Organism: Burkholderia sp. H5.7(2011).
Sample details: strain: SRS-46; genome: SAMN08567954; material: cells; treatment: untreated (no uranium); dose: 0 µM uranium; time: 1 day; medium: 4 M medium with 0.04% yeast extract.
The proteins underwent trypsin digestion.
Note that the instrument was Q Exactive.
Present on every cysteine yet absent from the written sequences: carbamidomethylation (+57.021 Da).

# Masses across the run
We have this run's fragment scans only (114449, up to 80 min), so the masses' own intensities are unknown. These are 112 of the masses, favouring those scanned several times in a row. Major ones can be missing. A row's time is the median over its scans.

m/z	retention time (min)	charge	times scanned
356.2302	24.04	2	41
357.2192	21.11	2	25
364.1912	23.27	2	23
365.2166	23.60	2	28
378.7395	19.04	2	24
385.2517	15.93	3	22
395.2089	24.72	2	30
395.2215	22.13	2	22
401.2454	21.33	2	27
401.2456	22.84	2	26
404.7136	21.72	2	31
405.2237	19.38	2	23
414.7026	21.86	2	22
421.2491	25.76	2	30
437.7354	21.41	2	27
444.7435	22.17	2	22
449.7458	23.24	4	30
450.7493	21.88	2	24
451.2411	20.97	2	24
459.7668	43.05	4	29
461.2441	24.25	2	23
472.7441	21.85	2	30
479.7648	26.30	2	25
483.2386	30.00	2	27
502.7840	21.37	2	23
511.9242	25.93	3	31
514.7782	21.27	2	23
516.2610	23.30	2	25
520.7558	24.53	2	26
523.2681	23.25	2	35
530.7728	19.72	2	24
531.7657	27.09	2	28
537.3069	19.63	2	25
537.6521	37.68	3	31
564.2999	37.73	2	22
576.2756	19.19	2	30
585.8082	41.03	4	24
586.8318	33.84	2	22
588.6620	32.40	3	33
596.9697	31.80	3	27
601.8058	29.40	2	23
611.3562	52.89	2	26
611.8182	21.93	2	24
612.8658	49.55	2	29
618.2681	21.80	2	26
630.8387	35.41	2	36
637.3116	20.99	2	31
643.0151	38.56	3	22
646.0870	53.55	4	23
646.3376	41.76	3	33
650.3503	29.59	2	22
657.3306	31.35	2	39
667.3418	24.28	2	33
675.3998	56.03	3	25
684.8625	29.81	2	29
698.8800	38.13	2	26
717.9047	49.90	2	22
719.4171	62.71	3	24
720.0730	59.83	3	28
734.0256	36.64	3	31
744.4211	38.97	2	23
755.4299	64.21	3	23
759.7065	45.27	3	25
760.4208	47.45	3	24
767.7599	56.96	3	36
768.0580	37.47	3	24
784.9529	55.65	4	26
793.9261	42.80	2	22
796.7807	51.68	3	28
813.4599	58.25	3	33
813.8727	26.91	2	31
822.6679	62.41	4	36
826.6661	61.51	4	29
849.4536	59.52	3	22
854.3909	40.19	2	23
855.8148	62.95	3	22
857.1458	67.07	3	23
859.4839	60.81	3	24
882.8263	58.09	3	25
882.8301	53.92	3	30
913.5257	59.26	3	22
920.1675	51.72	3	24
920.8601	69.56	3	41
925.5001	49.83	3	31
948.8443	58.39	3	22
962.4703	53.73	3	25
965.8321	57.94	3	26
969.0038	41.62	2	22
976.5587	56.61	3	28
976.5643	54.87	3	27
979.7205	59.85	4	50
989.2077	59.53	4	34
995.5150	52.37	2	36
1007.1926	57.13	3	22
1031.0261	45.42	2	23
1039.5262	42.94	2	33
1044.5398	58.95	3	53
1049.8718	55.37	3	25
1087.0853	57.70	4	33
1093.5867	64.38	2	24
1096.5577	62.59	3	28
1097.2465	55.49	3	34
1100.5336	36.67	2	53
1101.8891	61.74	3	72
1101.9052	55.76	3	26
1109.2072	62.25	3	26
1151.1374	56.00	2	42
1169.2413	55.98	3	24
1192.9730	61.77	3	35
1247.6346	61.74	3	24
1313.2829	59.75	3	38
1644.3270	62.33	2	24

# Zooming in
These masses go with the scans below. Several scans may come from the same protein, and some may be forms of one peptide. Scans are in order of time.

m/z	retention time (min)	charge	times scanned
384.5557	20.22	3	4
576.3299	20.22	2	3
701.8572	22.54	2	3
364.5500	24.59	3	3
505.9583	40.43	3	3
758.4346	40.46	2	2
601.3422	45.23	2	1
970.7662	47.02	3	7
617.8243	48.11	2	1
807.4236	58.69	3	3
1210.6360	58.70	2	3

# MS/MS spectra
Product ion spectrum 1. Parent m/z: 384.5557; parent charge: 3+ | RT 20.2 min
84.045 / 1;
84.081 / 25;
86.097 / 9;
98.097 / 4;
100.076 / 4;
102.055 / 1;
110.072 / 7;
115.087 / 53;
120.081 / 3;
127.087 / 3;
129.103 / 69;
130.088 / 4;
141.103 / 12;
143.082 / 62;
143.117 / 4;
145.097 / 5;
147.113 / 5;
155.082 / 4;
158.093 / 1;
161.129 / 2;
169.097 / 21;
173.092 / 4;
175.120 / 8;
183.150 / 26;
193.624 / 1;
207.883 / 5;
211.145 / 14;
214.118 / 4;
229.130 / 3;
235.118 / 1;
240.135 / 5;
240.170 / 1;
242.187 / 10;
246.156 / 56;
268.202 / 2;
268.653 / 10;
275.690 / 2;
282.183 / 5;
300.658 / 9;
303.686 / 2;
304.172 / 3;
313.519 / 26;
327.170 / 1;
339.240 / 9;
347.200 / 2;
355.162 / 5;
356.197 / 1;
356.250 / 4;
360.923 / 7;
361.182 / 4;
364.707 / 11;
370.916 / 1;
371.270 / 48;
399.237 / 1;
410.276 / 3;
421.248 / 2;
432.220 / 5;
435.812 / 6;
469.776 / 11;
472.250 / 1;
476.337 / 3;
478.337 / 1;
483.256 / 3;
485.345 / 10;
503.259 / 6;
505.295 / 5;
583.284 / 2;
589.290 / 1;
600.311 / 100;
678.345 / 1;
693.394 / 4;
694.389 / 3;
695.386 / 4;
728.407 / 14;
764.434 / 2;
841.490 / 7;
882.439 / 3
Peak identities: 175.120 [y1 +R], 246.156 [y2 +A], 361.182 [y3 +D], 432.220 [y4 +A], 503.259 [y5 +A], 600.311 [y6 +P], 300.658 [y6++], 728.407 [y7 +K], 364.707 [y7++], 841.490 [y8 +L], 421.248 [y8++], 469.776 [y9++ +P], 313.519 [y9+++], 505.295 [y10++ +A], 143.082 [b2 +AA], 214.118 [b3 +A], 158.093 [y1-NH3], 229.130 [y2-NH3], 583.284 [y6-NH3], 356.197 [y7-NH3++], 115.087 [a2], 141.103 [AP-CO internal], 169.097 [AP internal], 183.150 [PL-CO internal], 211.145 [PL internal], 240.135 [AAP internal], 242.187 [LK internal], 282.183 [APL internal], 339.240 [PLK internal], 355.162 [PAAD internal], 410.276 [APLK internal], 84.081 [imm K-NH3], 86.097 [imm L/I]
Proposed peptide: AAAPLKPAADAR (confidence 0.99)

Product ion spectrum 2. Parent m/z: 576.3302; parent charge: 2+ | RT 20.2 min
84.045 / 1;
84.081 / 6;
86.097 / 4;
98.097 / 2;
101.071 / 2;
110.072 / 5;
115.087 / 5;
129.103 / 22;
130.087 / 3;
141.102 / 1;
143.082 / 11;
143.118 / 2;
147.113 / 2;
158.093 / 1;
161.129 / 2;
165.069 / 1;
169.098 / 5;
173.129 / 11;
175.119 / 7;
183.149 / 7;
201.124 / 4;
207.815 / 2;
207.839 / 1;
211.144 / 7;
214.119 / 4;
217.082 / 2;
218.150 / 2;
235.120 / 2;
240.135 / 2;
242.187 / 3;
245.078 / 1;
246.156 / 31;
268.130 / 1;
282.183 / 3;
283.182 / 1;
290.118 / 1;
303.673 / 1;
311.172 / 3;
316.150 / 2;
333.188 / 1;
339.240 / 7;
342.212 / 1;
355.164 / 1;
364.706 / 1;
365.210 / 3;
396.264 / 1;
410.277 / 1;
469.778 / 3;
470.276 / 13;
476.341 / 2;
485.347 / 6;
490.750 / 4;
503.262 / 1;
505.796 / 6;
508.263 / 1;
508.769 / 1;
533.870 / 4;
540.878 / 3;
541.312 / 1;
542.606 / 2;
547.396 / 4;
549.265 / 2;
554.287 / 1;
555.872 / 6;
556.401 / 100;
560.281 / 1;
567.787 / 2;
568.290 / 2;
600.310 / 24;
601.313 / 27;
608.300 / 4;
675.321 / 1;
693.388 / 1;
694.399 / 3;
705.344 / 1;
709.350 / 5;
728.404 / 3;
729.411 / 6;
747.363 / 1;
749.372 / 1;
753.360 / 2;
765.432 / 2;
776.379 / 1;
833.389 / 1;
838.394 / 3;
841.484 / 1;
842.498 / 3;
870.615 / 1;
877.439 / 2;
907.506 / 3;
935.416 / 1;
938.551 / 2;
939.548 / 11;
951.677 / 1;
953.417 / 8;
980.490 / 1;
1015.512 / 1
Same neutral mass as scan 1, at another charge and at about the same time. Shared peaks include that scan's y1, y2, y5, y6, y7, y7++, y8 and y9++.
Peak identities: 175.119 [y1 +R], 246.156 [y2 +A], 503.262 [y5 +AAD], 600.310 [y6 +P], 728.404 [y7 +K], 364.706 [y7++], 841.484 [y8 +L], 938.551 [y9 +P], 469.778 [y9++], 143.082 [b2 +AA], 214.119 [b3 +A], 311.172 [b4 +P], 158.093 [y1-NH3], 115.087 [a2], 240.135 [AAP internal], 282.183 [APL internal], 339.240 [PLK internal], 355.164 [PAAD internal], 410.277 [APLK internal], 84.081 [imm K-NH3], 86.097 [imm L/I]
Proposed peptide: AAAPLKPAADAR (confidence 0.99)

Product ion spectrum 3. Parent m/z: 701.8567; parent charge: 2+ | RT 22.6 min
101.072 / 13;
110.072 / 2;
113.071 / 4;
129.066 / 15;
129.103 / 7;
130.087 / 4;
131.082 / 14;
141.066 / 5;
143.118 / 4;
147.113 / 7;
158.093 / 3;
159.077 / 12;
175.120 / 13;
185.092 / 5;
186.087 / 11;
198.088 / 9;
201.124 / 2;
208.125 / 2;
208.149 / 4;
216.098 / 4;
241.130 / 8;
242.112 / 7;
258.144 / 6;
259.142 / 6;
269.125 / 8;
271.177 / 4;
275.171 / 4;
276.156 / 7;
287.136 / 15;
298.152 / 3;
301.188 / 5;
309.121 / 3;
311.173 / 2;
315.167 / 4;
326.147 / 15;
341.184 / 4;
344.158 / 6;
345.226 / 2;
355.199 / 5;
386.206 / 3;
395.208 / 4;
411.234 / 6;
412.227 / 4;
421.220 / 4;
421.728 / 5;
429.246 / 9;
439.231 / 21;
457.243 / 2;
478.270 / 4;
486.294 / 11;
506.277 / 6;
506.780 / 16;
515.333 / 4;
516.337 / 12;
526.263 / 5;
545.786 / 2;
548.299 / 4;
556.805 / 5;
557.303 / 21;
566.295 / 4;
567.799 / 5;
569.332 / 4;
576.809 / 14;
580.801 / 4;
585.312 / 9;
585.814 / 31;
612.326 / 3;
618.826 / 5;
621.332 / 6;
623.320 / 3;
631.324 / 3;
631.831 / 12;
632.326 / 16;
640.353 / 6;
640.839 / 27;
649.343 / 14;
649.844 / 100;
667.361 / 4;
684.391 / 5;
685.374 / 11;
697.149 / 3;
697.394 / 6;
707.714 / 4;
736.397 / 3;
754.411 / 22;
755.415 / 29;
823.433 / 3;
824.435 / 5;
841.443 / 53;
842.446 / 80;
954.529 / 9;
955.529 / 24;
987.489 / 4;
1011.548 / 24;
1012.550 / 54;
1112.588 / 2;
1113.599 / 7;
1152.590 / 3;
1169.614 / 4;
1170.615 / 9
Peak identities: none
Proposed peptide: none found

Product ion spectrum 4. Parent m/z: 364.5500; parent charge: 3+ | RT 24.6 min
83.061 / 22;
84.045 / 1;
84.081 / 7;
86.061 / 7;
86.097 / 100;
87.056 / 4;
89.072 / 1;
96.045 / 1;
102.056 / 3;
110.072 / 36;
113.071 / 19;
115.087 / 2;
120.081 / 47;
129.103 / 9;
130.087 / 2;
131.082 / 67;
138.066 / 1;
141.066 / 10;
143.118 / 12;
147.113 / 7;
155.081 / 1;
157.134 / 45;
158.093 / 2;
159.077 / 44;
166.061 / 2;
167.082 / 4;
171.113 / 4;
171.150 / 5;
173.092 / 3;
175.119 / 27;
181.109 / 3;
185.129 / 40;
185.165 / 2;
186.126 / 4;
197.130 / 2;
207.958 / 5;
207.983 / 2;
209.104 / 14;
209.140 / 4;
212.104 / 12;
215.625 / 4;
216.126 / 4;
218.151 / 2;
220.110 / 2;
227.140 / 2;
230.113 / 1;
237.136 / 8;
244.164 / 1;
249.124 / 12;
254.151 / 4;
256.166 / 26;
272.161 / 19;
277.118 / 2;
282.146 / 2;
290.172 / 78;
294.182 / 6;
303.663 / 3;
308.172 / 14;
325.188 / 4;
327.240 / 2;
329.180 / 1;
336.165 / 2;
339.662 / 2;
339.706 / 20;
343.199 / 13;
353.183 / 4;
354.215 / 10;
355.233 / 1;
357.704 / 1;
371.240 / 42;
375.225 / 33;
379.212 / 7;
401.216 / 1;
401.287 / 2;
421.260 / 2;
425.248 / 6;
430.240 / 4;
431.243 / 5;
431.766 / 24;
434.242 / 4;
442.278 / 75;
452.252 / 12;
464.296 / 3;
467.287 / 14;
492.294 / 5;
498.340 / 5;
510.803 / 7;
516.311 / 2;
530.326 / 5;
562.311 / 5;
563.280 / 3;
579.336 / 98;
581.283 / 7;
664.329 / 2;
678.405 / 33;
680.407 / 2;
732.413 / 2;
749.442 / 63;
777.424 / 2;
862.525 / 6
Peak identities: 175.119 [y1 +R], 371.240 [y3 +PV], 186.126 [y3++], 442.278 [y4 +A], 579.336 [y5 +H], 290.172 [y5++], 678.405 [y6 +V], 339.706 [y6++], 749.442 [y7 +A], 375.225 [y7++], 862.525 [y8 +I], 431.766 [y8++], 467.287 [y9++ +A], 510.803 [y10++ +S], 159.077 [b2 +AS], 230.113 [b3 +A], 343.199 [b4 +I], 158.093 [y1-NH3], 354.215 [y3-NH3], 425.248 [y4-NH3], 562.311 [y5-NH3], 732.413 [y7-NH3], 141.066 [b2-H2O], 212.104 [b3-H2O], 325.188 [b4-H2O], 131.082 [a2], 143.118 [AV-CO internal], 157.134 [AI-CO internal], 171.113 [AV internal], 181.109 [HA-CO internal], 185.129 [AI internal], 197.130 [PV internal], 209.104 [HA internal], 209.140 [VH-CO internal], 237.136 [VH internal], 254.151 [SAI-H2O internal], 256.166 [AIA internal], 272.161 [SAI internal], 308.172 [AVH internal], 355.233 [AIAV internal], 379.212 [AVHA internal], 86.097 [imm L/I], 110.072 [imm H]
Proposed peptide: ASAIAVHAPVR (confidence 0.99)

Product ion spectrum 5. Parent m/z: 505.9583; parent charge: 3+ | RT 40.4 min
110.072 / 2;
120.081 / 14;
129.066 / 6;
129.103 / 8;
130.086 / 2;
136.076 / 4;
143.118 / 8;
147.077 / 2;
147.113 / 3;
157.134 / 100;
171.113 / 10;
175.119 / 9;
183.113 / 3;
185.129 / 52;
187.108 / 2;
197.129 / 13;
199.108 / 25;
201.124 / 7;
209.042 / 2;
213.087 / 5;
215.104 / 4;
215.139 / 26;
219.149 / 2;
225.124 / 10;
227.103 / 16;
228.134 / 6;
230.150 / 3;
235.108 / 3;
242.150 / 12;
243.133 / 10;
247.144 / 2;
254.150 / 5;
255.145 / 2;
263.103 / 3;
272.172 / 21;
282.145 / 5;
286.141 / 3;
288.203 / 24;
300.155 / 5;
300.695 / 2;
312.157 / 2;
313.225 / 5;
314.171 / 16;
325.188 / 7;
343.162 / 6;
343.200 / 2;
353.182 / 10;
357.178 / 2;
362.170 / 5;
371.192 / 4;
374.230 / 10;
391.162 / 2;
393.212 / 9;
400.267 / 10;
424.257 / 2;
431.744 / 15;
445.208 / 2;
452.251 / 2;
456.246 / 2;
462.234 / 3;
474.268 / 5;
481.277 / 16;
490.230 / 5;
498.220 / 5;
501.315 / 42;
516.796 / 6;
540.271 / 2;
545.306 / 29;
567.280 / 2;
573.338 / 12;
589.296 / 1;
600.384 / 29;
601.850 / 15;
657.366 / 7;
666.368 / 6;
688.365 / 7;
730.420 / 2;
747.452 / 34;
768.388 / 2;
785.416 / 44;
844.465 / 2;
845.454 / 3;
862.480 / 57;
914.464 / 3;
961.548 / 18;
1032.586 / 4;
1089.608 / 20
Peak identities: 175.119 [y1 +R], 272.172 [y2 +P], 400.267 [y3 +K], 501.315 [y4 +T], 600.384 [y5 +V], 300.695 [y5++], 747.452 [y6 +F], 374.230 [y6++], 862.480 [y7 +D], 431.744 [y7++], 961.548 [y8 +V], 481.277 [y8++], 1032.586 [y9 +A], 516.796 [y9++], 1089.608 [y10 +G], 545.306 [y10++], 601.850 [y11++ +L], 666.368 [y12++ +E], 185.129 [b2 +AL], 314.171 [b3 +E], 255.145 [y2-NH3], 730.420 [y6-NH3], 844.465 [y7-H2O], 845.454 [y7-NH3], 657.366 [y12-H2O++], 157.134 [a2], 129.066 [GA internal], 143.118 [LG-CO internal], 171.113 [LG internal], 183.113 [VT-H2O internal], 187.108 [VD-CO internal], 201.124 [VT internal], 215.104 [VD internal], 215.139 [LE-CO internal], 219.149 [FV-CO internal], 225.124 [LE-H2O internal], 228.134 [GAV internal], 230.150 [TK internal], 235.108 [DF-CO internal], 242.150 [LGA internal], 243.133 [LE internal], 247.144 [FV internal], 263.103 [DF internal], 282.145 [ELG-H2O internal], 286.141 [AVD internal], 300.155 [ELG internal], 343.162 [GAVD internal], 362.170 [VDF internal], 371.192 [ELGA internal], 120.081 [imm F]
Proposed peptide: ALELGAVDFVTKPR (confidence 0.99)

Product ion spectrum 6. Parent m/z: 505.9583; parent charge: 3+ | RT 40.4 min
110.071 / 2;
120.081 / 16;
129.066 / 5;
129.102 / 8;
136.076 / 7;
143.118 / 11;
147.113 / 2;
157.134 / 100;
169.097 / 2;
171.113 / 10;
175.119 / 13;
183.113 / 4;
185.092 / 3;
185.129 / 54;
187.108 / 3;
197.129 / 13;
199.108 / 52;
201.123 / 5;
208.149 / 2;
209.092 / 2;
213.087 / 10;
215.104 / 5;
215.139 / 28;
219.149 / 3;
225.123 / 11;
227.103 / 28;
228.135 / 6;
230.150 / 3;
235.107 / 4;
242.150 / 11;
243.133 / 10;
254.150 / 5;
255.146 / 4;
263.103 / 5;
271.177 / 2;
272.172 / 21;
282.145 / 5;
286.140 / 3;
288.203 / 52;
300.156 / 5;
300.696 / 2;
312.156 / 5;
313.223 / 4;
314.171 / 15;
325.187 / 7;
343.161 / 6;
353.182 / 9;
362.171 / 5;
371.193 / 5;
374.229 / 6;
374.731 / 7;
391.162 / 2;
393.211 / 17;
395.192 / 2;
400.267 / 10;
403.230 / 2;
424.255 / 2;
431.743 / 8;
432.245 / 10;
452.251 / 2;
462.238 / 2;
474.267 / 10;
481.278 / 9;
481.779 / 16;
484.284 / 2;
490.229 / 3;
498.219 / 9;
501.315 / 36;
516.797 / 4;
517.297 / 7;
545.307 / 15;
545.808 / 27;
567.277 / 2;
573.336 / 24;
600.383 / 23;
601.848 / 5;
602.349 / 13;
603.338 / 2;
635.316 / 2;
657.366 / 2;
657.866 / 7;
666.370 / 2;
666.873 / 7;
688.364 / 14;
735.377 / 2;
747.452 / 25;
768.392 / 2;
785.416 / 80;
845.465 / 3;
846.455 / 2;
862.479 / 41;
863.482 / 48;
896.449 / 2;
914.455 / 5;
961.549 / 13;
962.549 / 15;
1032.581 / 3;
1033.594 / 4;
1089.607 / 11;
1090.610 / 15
The same precursor as scan 5 and at about the same time. Recurring here: scan 5's y8, y8++, y9, y9++, y10, y10++, y11++ and y12++.
Peak identities: 175.119 [y1 +R], 272.172 [y2 +P], 400.267 [y3 +K], 501.315 [y4 +T], 600.383 [y5 +V], 300.696 [y5++], 747.452 [y6 +F], 374.229 [y6++], 862.479 [y7 +D], 431.743 [y7++], 961.549 [y8 +V], 481.278 [y8++], 1032.581 [y9 +A], 516.797 [y9++], 1089.607 [y10 +G], 545.307 [y10++], 601.848 [y11++ +L], 666.370 [y12++ +E], 185.129 [b2 +AL], 314.171 [b3 +E], 255.146 [y2-NH3], 657.366 [y12-H2O++], 157.134 [a2], 228.135 [GAV internal], 242.150 [LGA internal], 282.145 [ELG-H2O internal], 286.140 [AVD internal], 300.156 [ELG internal], 343.161 [GAVD internal], 362.171 [VDF internal], 371.193 [ELGA internal], 120.081 [imm F], 962.549 [y8 isotope]
Proposed peptide: ALELGAVDFVTKPR (confidence 0.99)

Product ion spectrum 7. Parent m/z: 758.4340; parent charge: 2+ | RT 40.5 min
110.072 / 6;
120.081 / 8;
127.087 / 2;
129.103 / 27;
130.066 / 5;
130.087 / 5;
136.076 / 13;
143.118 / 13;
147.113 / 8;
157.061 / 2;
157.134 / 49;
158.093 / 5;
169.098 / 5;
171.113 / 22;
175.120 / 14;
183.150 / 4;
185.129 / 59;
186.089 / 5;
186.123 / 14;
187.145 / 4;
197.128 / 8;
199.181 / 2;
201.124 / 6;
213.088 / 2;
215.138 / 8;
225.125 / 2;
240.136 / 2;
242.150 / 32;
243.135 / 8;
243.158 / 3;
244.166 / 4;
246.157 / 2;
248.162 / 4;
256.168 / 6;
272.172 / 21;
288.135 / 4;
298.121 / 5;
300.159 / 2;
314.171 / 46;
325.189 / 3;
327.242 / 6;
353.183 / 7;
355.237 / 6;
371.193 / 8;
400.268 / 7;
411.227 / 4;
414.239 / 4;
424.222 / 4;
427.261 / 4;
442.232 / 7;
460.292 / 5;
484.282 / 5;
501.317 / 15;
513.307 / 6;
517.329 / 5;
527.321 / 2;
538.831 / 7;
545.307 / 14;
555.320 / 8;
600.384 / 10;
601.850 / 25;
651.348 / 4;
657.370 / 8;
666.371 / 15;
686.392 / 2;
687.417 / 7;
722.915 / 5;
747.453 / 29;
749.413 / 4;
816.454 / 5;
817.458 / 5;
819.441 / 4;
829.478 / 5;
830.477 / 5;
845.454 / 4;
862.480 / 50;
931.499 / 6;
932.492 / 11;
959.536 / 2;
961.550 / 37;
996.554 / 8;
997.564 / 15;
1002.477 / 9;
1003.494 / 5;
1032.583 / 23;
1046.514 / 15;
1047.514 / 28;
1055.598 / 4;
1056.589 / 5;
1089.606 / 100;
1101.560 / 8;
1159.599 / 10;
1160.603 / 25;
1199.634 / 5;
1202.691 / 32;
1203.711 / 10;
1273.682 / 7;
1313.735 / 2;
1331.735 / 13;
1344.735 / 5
The same neutral mass as scan 5, at another charge and at about the same time. Recurring here: that scan's y6, y7, y8, y9, y10, y10++, y11++ and y12++.
Peak identities: 175.120 [y1 +R], 272.172 [y2 +P], 400.268 [y3 +K], 501.317 [y4 +T], 600.384 [y5 +V], 747.453 [y6 +F], 862.480 [y7 +D], 961.550 [y8 +V], 1032.583 [y9 +A], 1089.606 [y10 +G], 545.307 [y10++], 1202.691 [y11 +L], 601.850 [y11++], 1331.735 [y12 +E], 666.371 [y12++], 722.915 [y13++ +L], 185.129 [b2 +AL], 314.171 [b3 +E], 484.282 [b5 +LG], 555.320 [b6 +A], 158.093 [y1-NH3], 845.454 [y7-NH3], 1313.735 [y12-H2O], 657.370 [y12-H2O++], 157.134 [a2], 527.321 [a6], 143.118 [LG-CO internal], 171.113 [LG internal], 201.124 [VT internal], 215.138 [LE-CO internal], 225.125 [LE-H2O internal], 242.150 [LGA internal], 243.135 [LE internal], 300.159 [ELG internal], 371.193 [ELGA internal], 120.081 [imm F]
Proposed peptide: ALELGAVDFVTKPR (confidence 0.99)

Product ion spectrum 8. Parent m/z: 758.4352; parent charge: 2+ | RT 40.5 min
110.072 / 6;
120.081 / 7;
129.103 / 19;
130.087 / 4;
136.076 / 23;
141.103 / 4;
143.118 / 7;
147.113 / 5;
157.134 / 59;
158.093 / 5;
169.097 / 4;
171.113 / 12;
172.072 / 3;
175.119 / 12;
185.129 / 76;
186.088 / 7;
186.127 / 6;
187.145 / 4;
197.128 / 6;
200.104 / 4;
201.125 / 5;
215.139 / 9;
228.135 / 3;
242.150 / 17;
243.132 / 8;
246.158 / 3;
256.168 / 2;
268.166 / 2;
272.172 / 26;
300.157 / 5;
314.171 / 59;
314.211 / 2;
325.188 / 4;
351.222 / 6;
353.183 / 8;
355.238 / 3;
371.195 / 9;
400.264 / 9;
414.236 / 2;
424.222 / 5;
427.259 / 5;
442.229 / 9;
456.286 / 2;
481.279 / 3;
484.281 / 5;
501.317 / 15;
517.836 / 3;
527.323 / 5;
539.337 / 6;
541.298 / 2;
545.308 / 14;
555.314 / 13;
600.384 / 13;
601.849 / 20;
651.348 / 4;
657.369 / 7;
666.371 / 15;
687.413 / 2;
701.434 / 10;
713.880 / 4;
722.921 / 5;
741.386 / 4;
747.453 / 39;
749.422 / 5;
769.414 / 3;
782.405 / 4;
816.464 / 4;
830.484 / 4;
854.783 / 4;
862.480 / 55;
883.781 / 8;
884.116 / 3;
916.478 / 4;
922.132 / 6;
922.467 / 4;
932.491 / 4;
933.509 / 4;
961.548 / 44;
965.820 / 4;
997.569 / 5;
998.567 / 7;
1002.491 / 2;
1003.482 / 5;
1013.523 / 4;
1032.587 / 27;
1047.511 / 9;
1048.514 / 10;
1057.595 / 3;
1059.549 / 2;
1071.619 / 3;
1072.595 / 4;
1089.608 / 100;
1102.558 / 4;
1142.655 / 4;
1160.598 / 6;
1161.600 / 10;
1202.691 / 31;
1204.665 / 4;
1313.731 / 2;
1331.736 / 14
The same precursor as scan 7 and at about the same time. The peaks in common include scan 7's y8, y9, y10, y10++, y11, y11++, y12 and y12++.
Peak identities: 175.119 [y1 +R], 272.172 [y2 +P], 400.264 [y3 +K], 501.317 [y4 +T], 600.384 [y5 +V], 747.453 [y6 +F], 862.480 [y7 +D], 961.548 [y8 +V], 481.279 [y8++], 1032.587 [y9 +A], 1089.608 [y10 +G], 545.308 [y10++], 1202.691 [y11 +L], 601.849 [y11++], 1331.736 [y12 +E], 666.371 [y12++], 185.129 [b2 +AL], 314.171 [b3 +E], 427.259 [b4 +L], 484.281 [b5 +G], 555.314 [b6 +A], 769.414 [b8 +VD], 916.478 [b9 +F], 158.093 [y1-NH3], 1313.731 [y12-H2O], 657.369 [y12-H2O++], 157.134 [a2], 456.286 [a5], 527.323 [a6], 749.422 [prec-H2O++], 143.118 [LG-CO internal], 171.113 [LG internal], 201.125 [VT internal], 228.135 [GAV internal], 242.150 [LGA internal], 300.157 [ELG internal], 371.195 [ELGA internal], 120.081 [imm F]
Proposed peptide: ALELGAVDFVTKPR (confidence 0.99)

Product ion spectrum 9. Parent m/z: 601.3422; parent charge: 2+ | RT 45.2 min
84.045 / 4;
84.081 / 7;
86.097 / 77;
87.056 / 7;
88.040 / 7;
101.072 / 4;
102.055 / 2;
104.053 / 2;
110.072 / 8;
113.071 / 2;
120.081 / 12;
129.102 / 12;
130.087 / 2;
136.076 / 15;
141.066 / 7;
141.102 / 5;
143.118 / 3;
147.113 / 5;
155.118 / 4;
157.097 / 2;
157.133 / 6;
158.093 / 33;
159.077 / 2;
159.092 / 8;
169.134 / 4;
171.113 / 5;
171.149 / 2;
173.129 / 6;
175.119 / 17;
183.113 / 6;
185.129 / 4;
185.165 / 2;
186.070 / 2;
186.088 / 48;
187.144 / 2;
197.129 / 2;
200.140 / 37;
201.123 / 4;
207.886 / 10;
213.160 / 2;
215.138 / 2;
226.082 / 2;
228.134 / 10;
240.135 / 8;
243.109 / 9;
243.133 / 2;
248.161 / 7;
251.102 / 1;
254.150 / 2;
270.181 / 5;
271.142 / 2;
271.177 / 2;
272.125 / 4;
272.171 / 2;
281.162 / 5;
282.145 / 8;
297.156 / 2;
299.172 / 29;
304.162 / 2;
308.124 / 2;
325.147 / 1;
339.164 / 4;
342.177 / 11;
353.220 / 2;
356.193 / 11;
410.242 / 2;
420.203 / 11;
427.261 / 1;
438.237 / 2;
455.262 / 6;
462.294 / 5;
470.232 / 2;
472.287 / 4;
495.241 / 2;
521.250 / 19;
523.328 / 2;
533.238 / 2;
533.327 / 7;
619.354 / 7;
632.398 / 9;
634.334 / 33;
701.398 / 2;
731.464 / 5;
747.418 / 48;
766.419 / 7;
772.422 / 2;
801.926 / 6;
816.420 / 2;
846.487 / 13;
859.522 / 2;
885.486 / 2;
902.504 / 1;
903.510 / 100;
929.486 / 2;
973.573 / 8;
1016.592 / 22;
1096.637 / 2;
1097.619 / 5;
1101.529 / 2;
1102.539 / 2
Peak identities: 175.119 [y1 +R], 420.203 [y4 +GMG], 521.250 [y5 +T], 634.334 [y6 +L], 747.418 [y7 +I], 846.487 [y8 +V], 903.510 [y9 +G], 1016.592 [y10 +I], 186.088 [b2 +NA], 299.172 [b3 +I], 356.193 [b4 +G], 455.262 [b5 +V], 281.162 [b3-H2O], 282.145 [b3-NH3], 339.164 [b4-NH3], 438.237 [b5-NH3], 87.056 [a1], 158.093 [a2], 271.177 [a3], 129.102 [GV-CO internal], 141.066 [TG-H2O internal], 143.118 [IG-CO internal], 157.097 [GV internal], 157.133 [AI-CO internal], 159.077 [TG internal], 171.113 [IG internal], 185.129 [AI internal], 185.165 [VI-CO internal], 187.144 [LT-CO internal], 197.129 [LT-H2O internal], 213.160 [VI internal], 215.138 [LT internal], 270.181 [IGV internal], 86.097 [imm L/I], 104.053 [imm M]
Proposed peptide: NAIGVILTGMGR (confidence 0.99)

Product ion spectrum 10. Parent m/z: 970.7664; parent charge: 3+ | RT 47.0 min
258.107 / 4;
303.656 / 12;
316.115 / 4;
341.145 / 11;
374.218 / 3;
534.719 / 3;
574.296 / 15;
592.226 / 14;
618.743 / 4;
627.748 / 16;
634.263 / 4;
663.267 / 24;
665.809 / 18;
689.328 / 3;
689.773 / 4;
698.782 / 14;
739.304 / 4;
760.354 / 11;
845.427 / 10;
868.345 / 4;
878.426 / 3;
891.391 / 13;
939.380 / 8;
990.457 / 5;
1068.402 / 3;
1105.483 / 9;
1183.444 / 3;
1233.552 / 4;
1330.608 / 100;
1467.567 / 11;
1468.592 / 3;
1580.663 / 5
Peak identities: none
Proposed peptide: no confident match

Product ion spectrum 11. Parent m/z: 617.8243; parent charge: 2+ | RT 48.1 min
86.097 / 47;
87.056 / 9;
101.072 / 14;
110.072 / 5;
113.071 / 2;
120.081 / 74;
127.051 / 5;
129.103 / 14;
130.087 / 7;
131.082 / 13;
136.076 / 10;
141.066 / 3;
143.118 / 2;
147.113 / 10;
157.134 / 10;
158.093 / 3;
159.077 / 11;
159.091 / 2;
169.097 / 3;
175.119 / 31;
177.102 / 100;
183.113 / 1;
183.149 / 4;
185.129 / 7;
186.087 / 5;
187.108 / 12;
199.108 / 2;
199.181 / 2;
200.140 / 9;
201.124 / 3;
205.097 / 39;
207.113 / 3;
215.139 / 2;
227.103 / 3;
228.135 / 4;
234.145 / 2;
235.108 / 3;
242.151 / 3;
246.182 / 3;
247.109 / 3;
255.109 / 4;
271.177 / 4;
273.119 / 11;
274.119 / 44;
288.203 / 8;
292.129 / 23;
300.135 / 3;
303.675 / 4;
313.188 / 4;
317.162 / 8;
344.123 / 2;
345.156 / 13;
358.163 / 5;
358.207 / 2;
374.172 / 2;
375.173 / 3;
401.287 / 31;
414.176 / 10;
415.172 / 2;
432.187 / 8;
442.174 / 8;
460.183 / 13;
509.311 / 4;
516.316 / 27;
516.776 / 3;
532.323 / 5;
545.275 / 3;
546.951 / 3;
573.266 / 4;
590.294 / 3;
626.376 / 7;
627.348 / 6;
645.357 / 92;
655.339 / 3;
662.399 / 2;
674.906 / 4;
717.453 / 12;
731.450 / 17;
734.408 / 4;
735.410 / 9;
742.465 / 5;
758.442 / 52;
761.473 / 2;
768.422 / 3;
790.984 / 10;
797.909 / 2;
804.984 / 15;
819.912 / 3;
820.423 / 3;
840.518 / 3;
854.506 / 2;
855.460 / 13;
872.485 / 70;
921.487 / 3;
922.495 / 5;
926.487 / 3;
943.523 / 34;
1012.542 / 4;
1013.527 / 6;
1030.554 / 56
Peak identities: none
Proposed peptide: not identified

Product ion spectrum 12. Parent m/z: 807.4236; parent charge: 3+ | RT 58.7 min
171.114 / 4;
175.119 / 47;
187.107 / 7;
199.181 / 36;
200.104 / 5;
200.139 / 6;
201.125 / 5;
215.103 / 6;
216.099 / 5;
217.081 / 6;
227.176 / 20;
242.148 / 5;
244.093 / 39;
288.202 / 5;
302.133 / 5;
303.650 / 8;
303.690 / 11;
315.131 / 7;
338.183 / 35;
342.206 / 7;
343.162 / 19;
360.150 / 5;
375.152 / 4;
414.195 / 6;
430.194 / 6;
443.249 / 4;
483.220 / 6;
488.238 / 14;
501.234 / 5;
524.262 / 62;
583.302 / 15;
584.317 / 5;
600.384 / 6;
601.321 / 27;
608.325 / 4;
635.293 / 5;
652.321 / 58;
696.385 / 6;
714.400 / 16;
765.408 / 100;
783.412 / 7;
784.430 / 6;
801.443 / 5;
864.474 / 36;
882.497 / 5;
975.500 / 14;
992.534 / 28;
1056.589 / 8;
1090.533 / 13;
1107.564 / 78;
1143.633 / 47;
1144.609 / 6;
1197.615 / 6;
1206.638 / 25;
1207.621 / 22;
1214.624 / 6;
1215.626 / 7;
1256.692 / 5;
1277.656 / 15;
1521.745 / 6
Peak identities: 175.119 [y1 +R], 338.183 [y2 +Y], 524.262 [y3 +W], 652.321 [y4 +Q], 765.408 [y5 +L], 864.474 [y6 +V], 992.534 [y7 +Q], 1107.564 [y8 +D], 1206.638 [y9 +V], 1277.656 [y10 +A], 227.176 [b2 +LL], 342.206 [b3 +D], 443.249 [b4 +T], 601.321 [b6 +SA], 714.400 [b7 +L], 801.443 [b8 +S], 1214.624 [b12], 635.293 [y4-NH3], 975.500 [y7-NH3], 1090.533 [y8-NH3], 583.302 [b6-H2O], 696.385 [b7-H2O], 882.497 [b9-H2O], 1197.615 [b12-NH3], 199.181 [a2], 171.114 [AV internal], 187.107 [SV internal], 200.104 [QA internal], 201.125 [LS internal], 215.103 [VD internal], 216.099 [DQ-CO internal], 217.081 [DT internal], 242.148 [LQ internal], 244.093 [DQ internal], 302.133 [SVD internal], 315.131 [DQA internal], 343.162 [VDQ internal], 375.152 [DTSA internal], 430.194 [SVDQ internal], 1215.626 [b12 isotope]
Proposed peptide: LLDTSALSVDQAVDQVLQWYR (confidence 0.99)

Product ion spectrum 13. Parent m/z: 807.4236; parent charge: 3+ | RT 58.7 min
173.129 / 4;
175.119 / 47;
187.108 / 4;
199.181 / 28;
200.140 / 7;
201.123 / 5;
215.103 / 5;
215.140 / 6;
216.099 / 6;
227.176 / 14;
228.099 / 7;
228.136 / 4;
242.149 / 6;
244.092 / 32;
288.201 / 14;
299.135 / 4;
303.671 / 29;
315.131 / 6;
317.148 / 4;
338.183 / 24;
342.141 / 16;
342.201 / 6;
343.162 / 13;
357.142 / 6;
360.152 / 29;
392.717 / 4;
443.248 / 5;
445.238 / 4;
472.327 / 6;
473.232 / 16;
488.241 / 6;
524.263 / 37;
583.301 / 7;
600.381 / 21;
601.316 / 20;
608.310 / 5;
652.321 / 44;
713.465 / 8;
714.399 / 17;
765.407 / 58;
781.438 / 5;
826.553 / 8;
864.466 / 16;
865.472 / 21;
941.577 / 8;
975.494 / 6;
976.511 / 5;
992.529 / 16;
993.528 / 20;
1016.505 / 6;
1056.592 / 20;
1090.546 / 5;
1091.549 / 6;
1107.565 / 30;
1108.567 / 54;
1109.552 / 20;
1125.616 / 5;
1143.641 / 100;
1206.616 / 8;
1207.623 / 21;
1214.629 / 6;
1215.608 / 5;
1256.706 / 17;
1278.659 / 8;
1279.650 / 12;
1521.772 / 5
The same precursor as scan 12 and at about the same time. Shared peaks include that scan's y2, y3, y4, y5, y6, y7, y8 and y9.
Peak identities: 175.119 [y1 +R], 338.183 [y2 +Y], 524.263 [y3 +W], 652.321 [y4 +Q], 765.407 [y5 +L], 864.466 [y6 +V], 992.529 [y7 +Q], 1107.565 [y8 +D], 1206.616 [y9 +V], 227.176 [b2 +LL], 342.201 [b3 +D], 443.248 [b4 +T], 601.316 [b6 +SA], 714.399 [b7 +L], 1214.629 [b12], 975.494 [y7-NH3], 1090.546 [y8-NH3], 583.301 [b6-H2O], 199.181 [a2], 315.131 [DQA internal], 343.162 [VDQ internal], 1091.549 [y8-NH3 isotope]
Proposed peptide: LLDTSALSVDQAVDQVLQWYR (confidence 0.99)

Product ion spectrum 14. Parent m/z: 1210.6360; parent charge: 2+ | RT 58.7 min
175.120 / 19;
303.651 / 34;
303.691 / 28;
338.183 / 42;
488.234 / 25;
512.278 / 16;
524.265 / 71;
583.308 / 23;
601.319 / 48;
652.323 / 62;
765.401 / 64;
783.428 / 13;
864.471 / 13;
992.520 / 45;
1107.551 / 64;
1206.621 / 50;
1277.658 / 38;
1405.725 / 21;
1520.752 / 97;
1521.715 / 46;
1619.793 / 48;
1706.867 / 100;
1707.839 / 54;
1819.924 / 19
The same neutral mass as scan 12, at another charge and at about the same time. The peaks in common include scan 12's y3, y4, y5, y6, y7, y8, y9 and y10.
Peak identities: 175.120 [y1 +R], 338.183 [y2 +Y], 524.265 [y3 +W], 652.323 [y4 +Q], 765.401 [y5 +L], 864.471 [y6 +V], 992.520 [y7 +Q], 1107.551 [y8 +D], 1206.621 [y9 +V], 1277.658 [y10 +A], 1405.725 [y11 +Q], 1520.752 [y12 +D], 1619.793 [y13 +V], 1706.867 [y14 +S], 1819.924 [y15 +L], 601.319 [b6], 512.278 [b5-H2O], 583.308 [b6-H2O], 783.428 [b8-H2O]
Proposed peptide: LLDTSALSVDQAVDQVLQWYR (confidence 0.99)

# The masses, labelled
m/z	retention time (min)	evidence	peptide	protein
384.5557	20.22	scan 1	AAAPLKPAADAR	a variant or close relative of cmk
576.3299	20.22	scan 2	AAAPLKPAADAR	a variant or close relative of cmk
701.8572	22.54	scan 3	not assigned	-
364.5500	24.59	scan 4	ASAIAVHAPVR	cmk
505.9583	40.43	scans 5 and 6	ALELGAVDFVTKPR	cheB
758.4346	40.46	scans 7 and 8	ALELGAVDFVTKPR	cheB
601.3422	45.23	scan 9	NAIGVILTGMGR	cheB
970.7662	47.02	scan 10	not assigned	-
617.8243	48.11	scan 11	not assigned	-
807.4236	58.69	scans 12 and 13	LLDTSALSVDQAVDQVLQWYR	cmk
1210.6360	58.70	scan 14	LLDTSALSVDQAVDQVLQWYR	cmk

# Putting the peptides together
- Scans 1, 2, 4, 12, 13 and 14: 3 peptides of Cytidylate kinase (cmk, A0A119XAQ5, Burkholderia ubonensis) or of its close relatives.
- Scans 5, 6, 7, 8 and 9: 2 peptides of Protein-glutamate methylesterase/protein-glutamine glutaminase (cheB, A0A1B4LE76, Burkholderia ubonensis). These scans cover residues 96-109 and 284-295 of its 361 residues.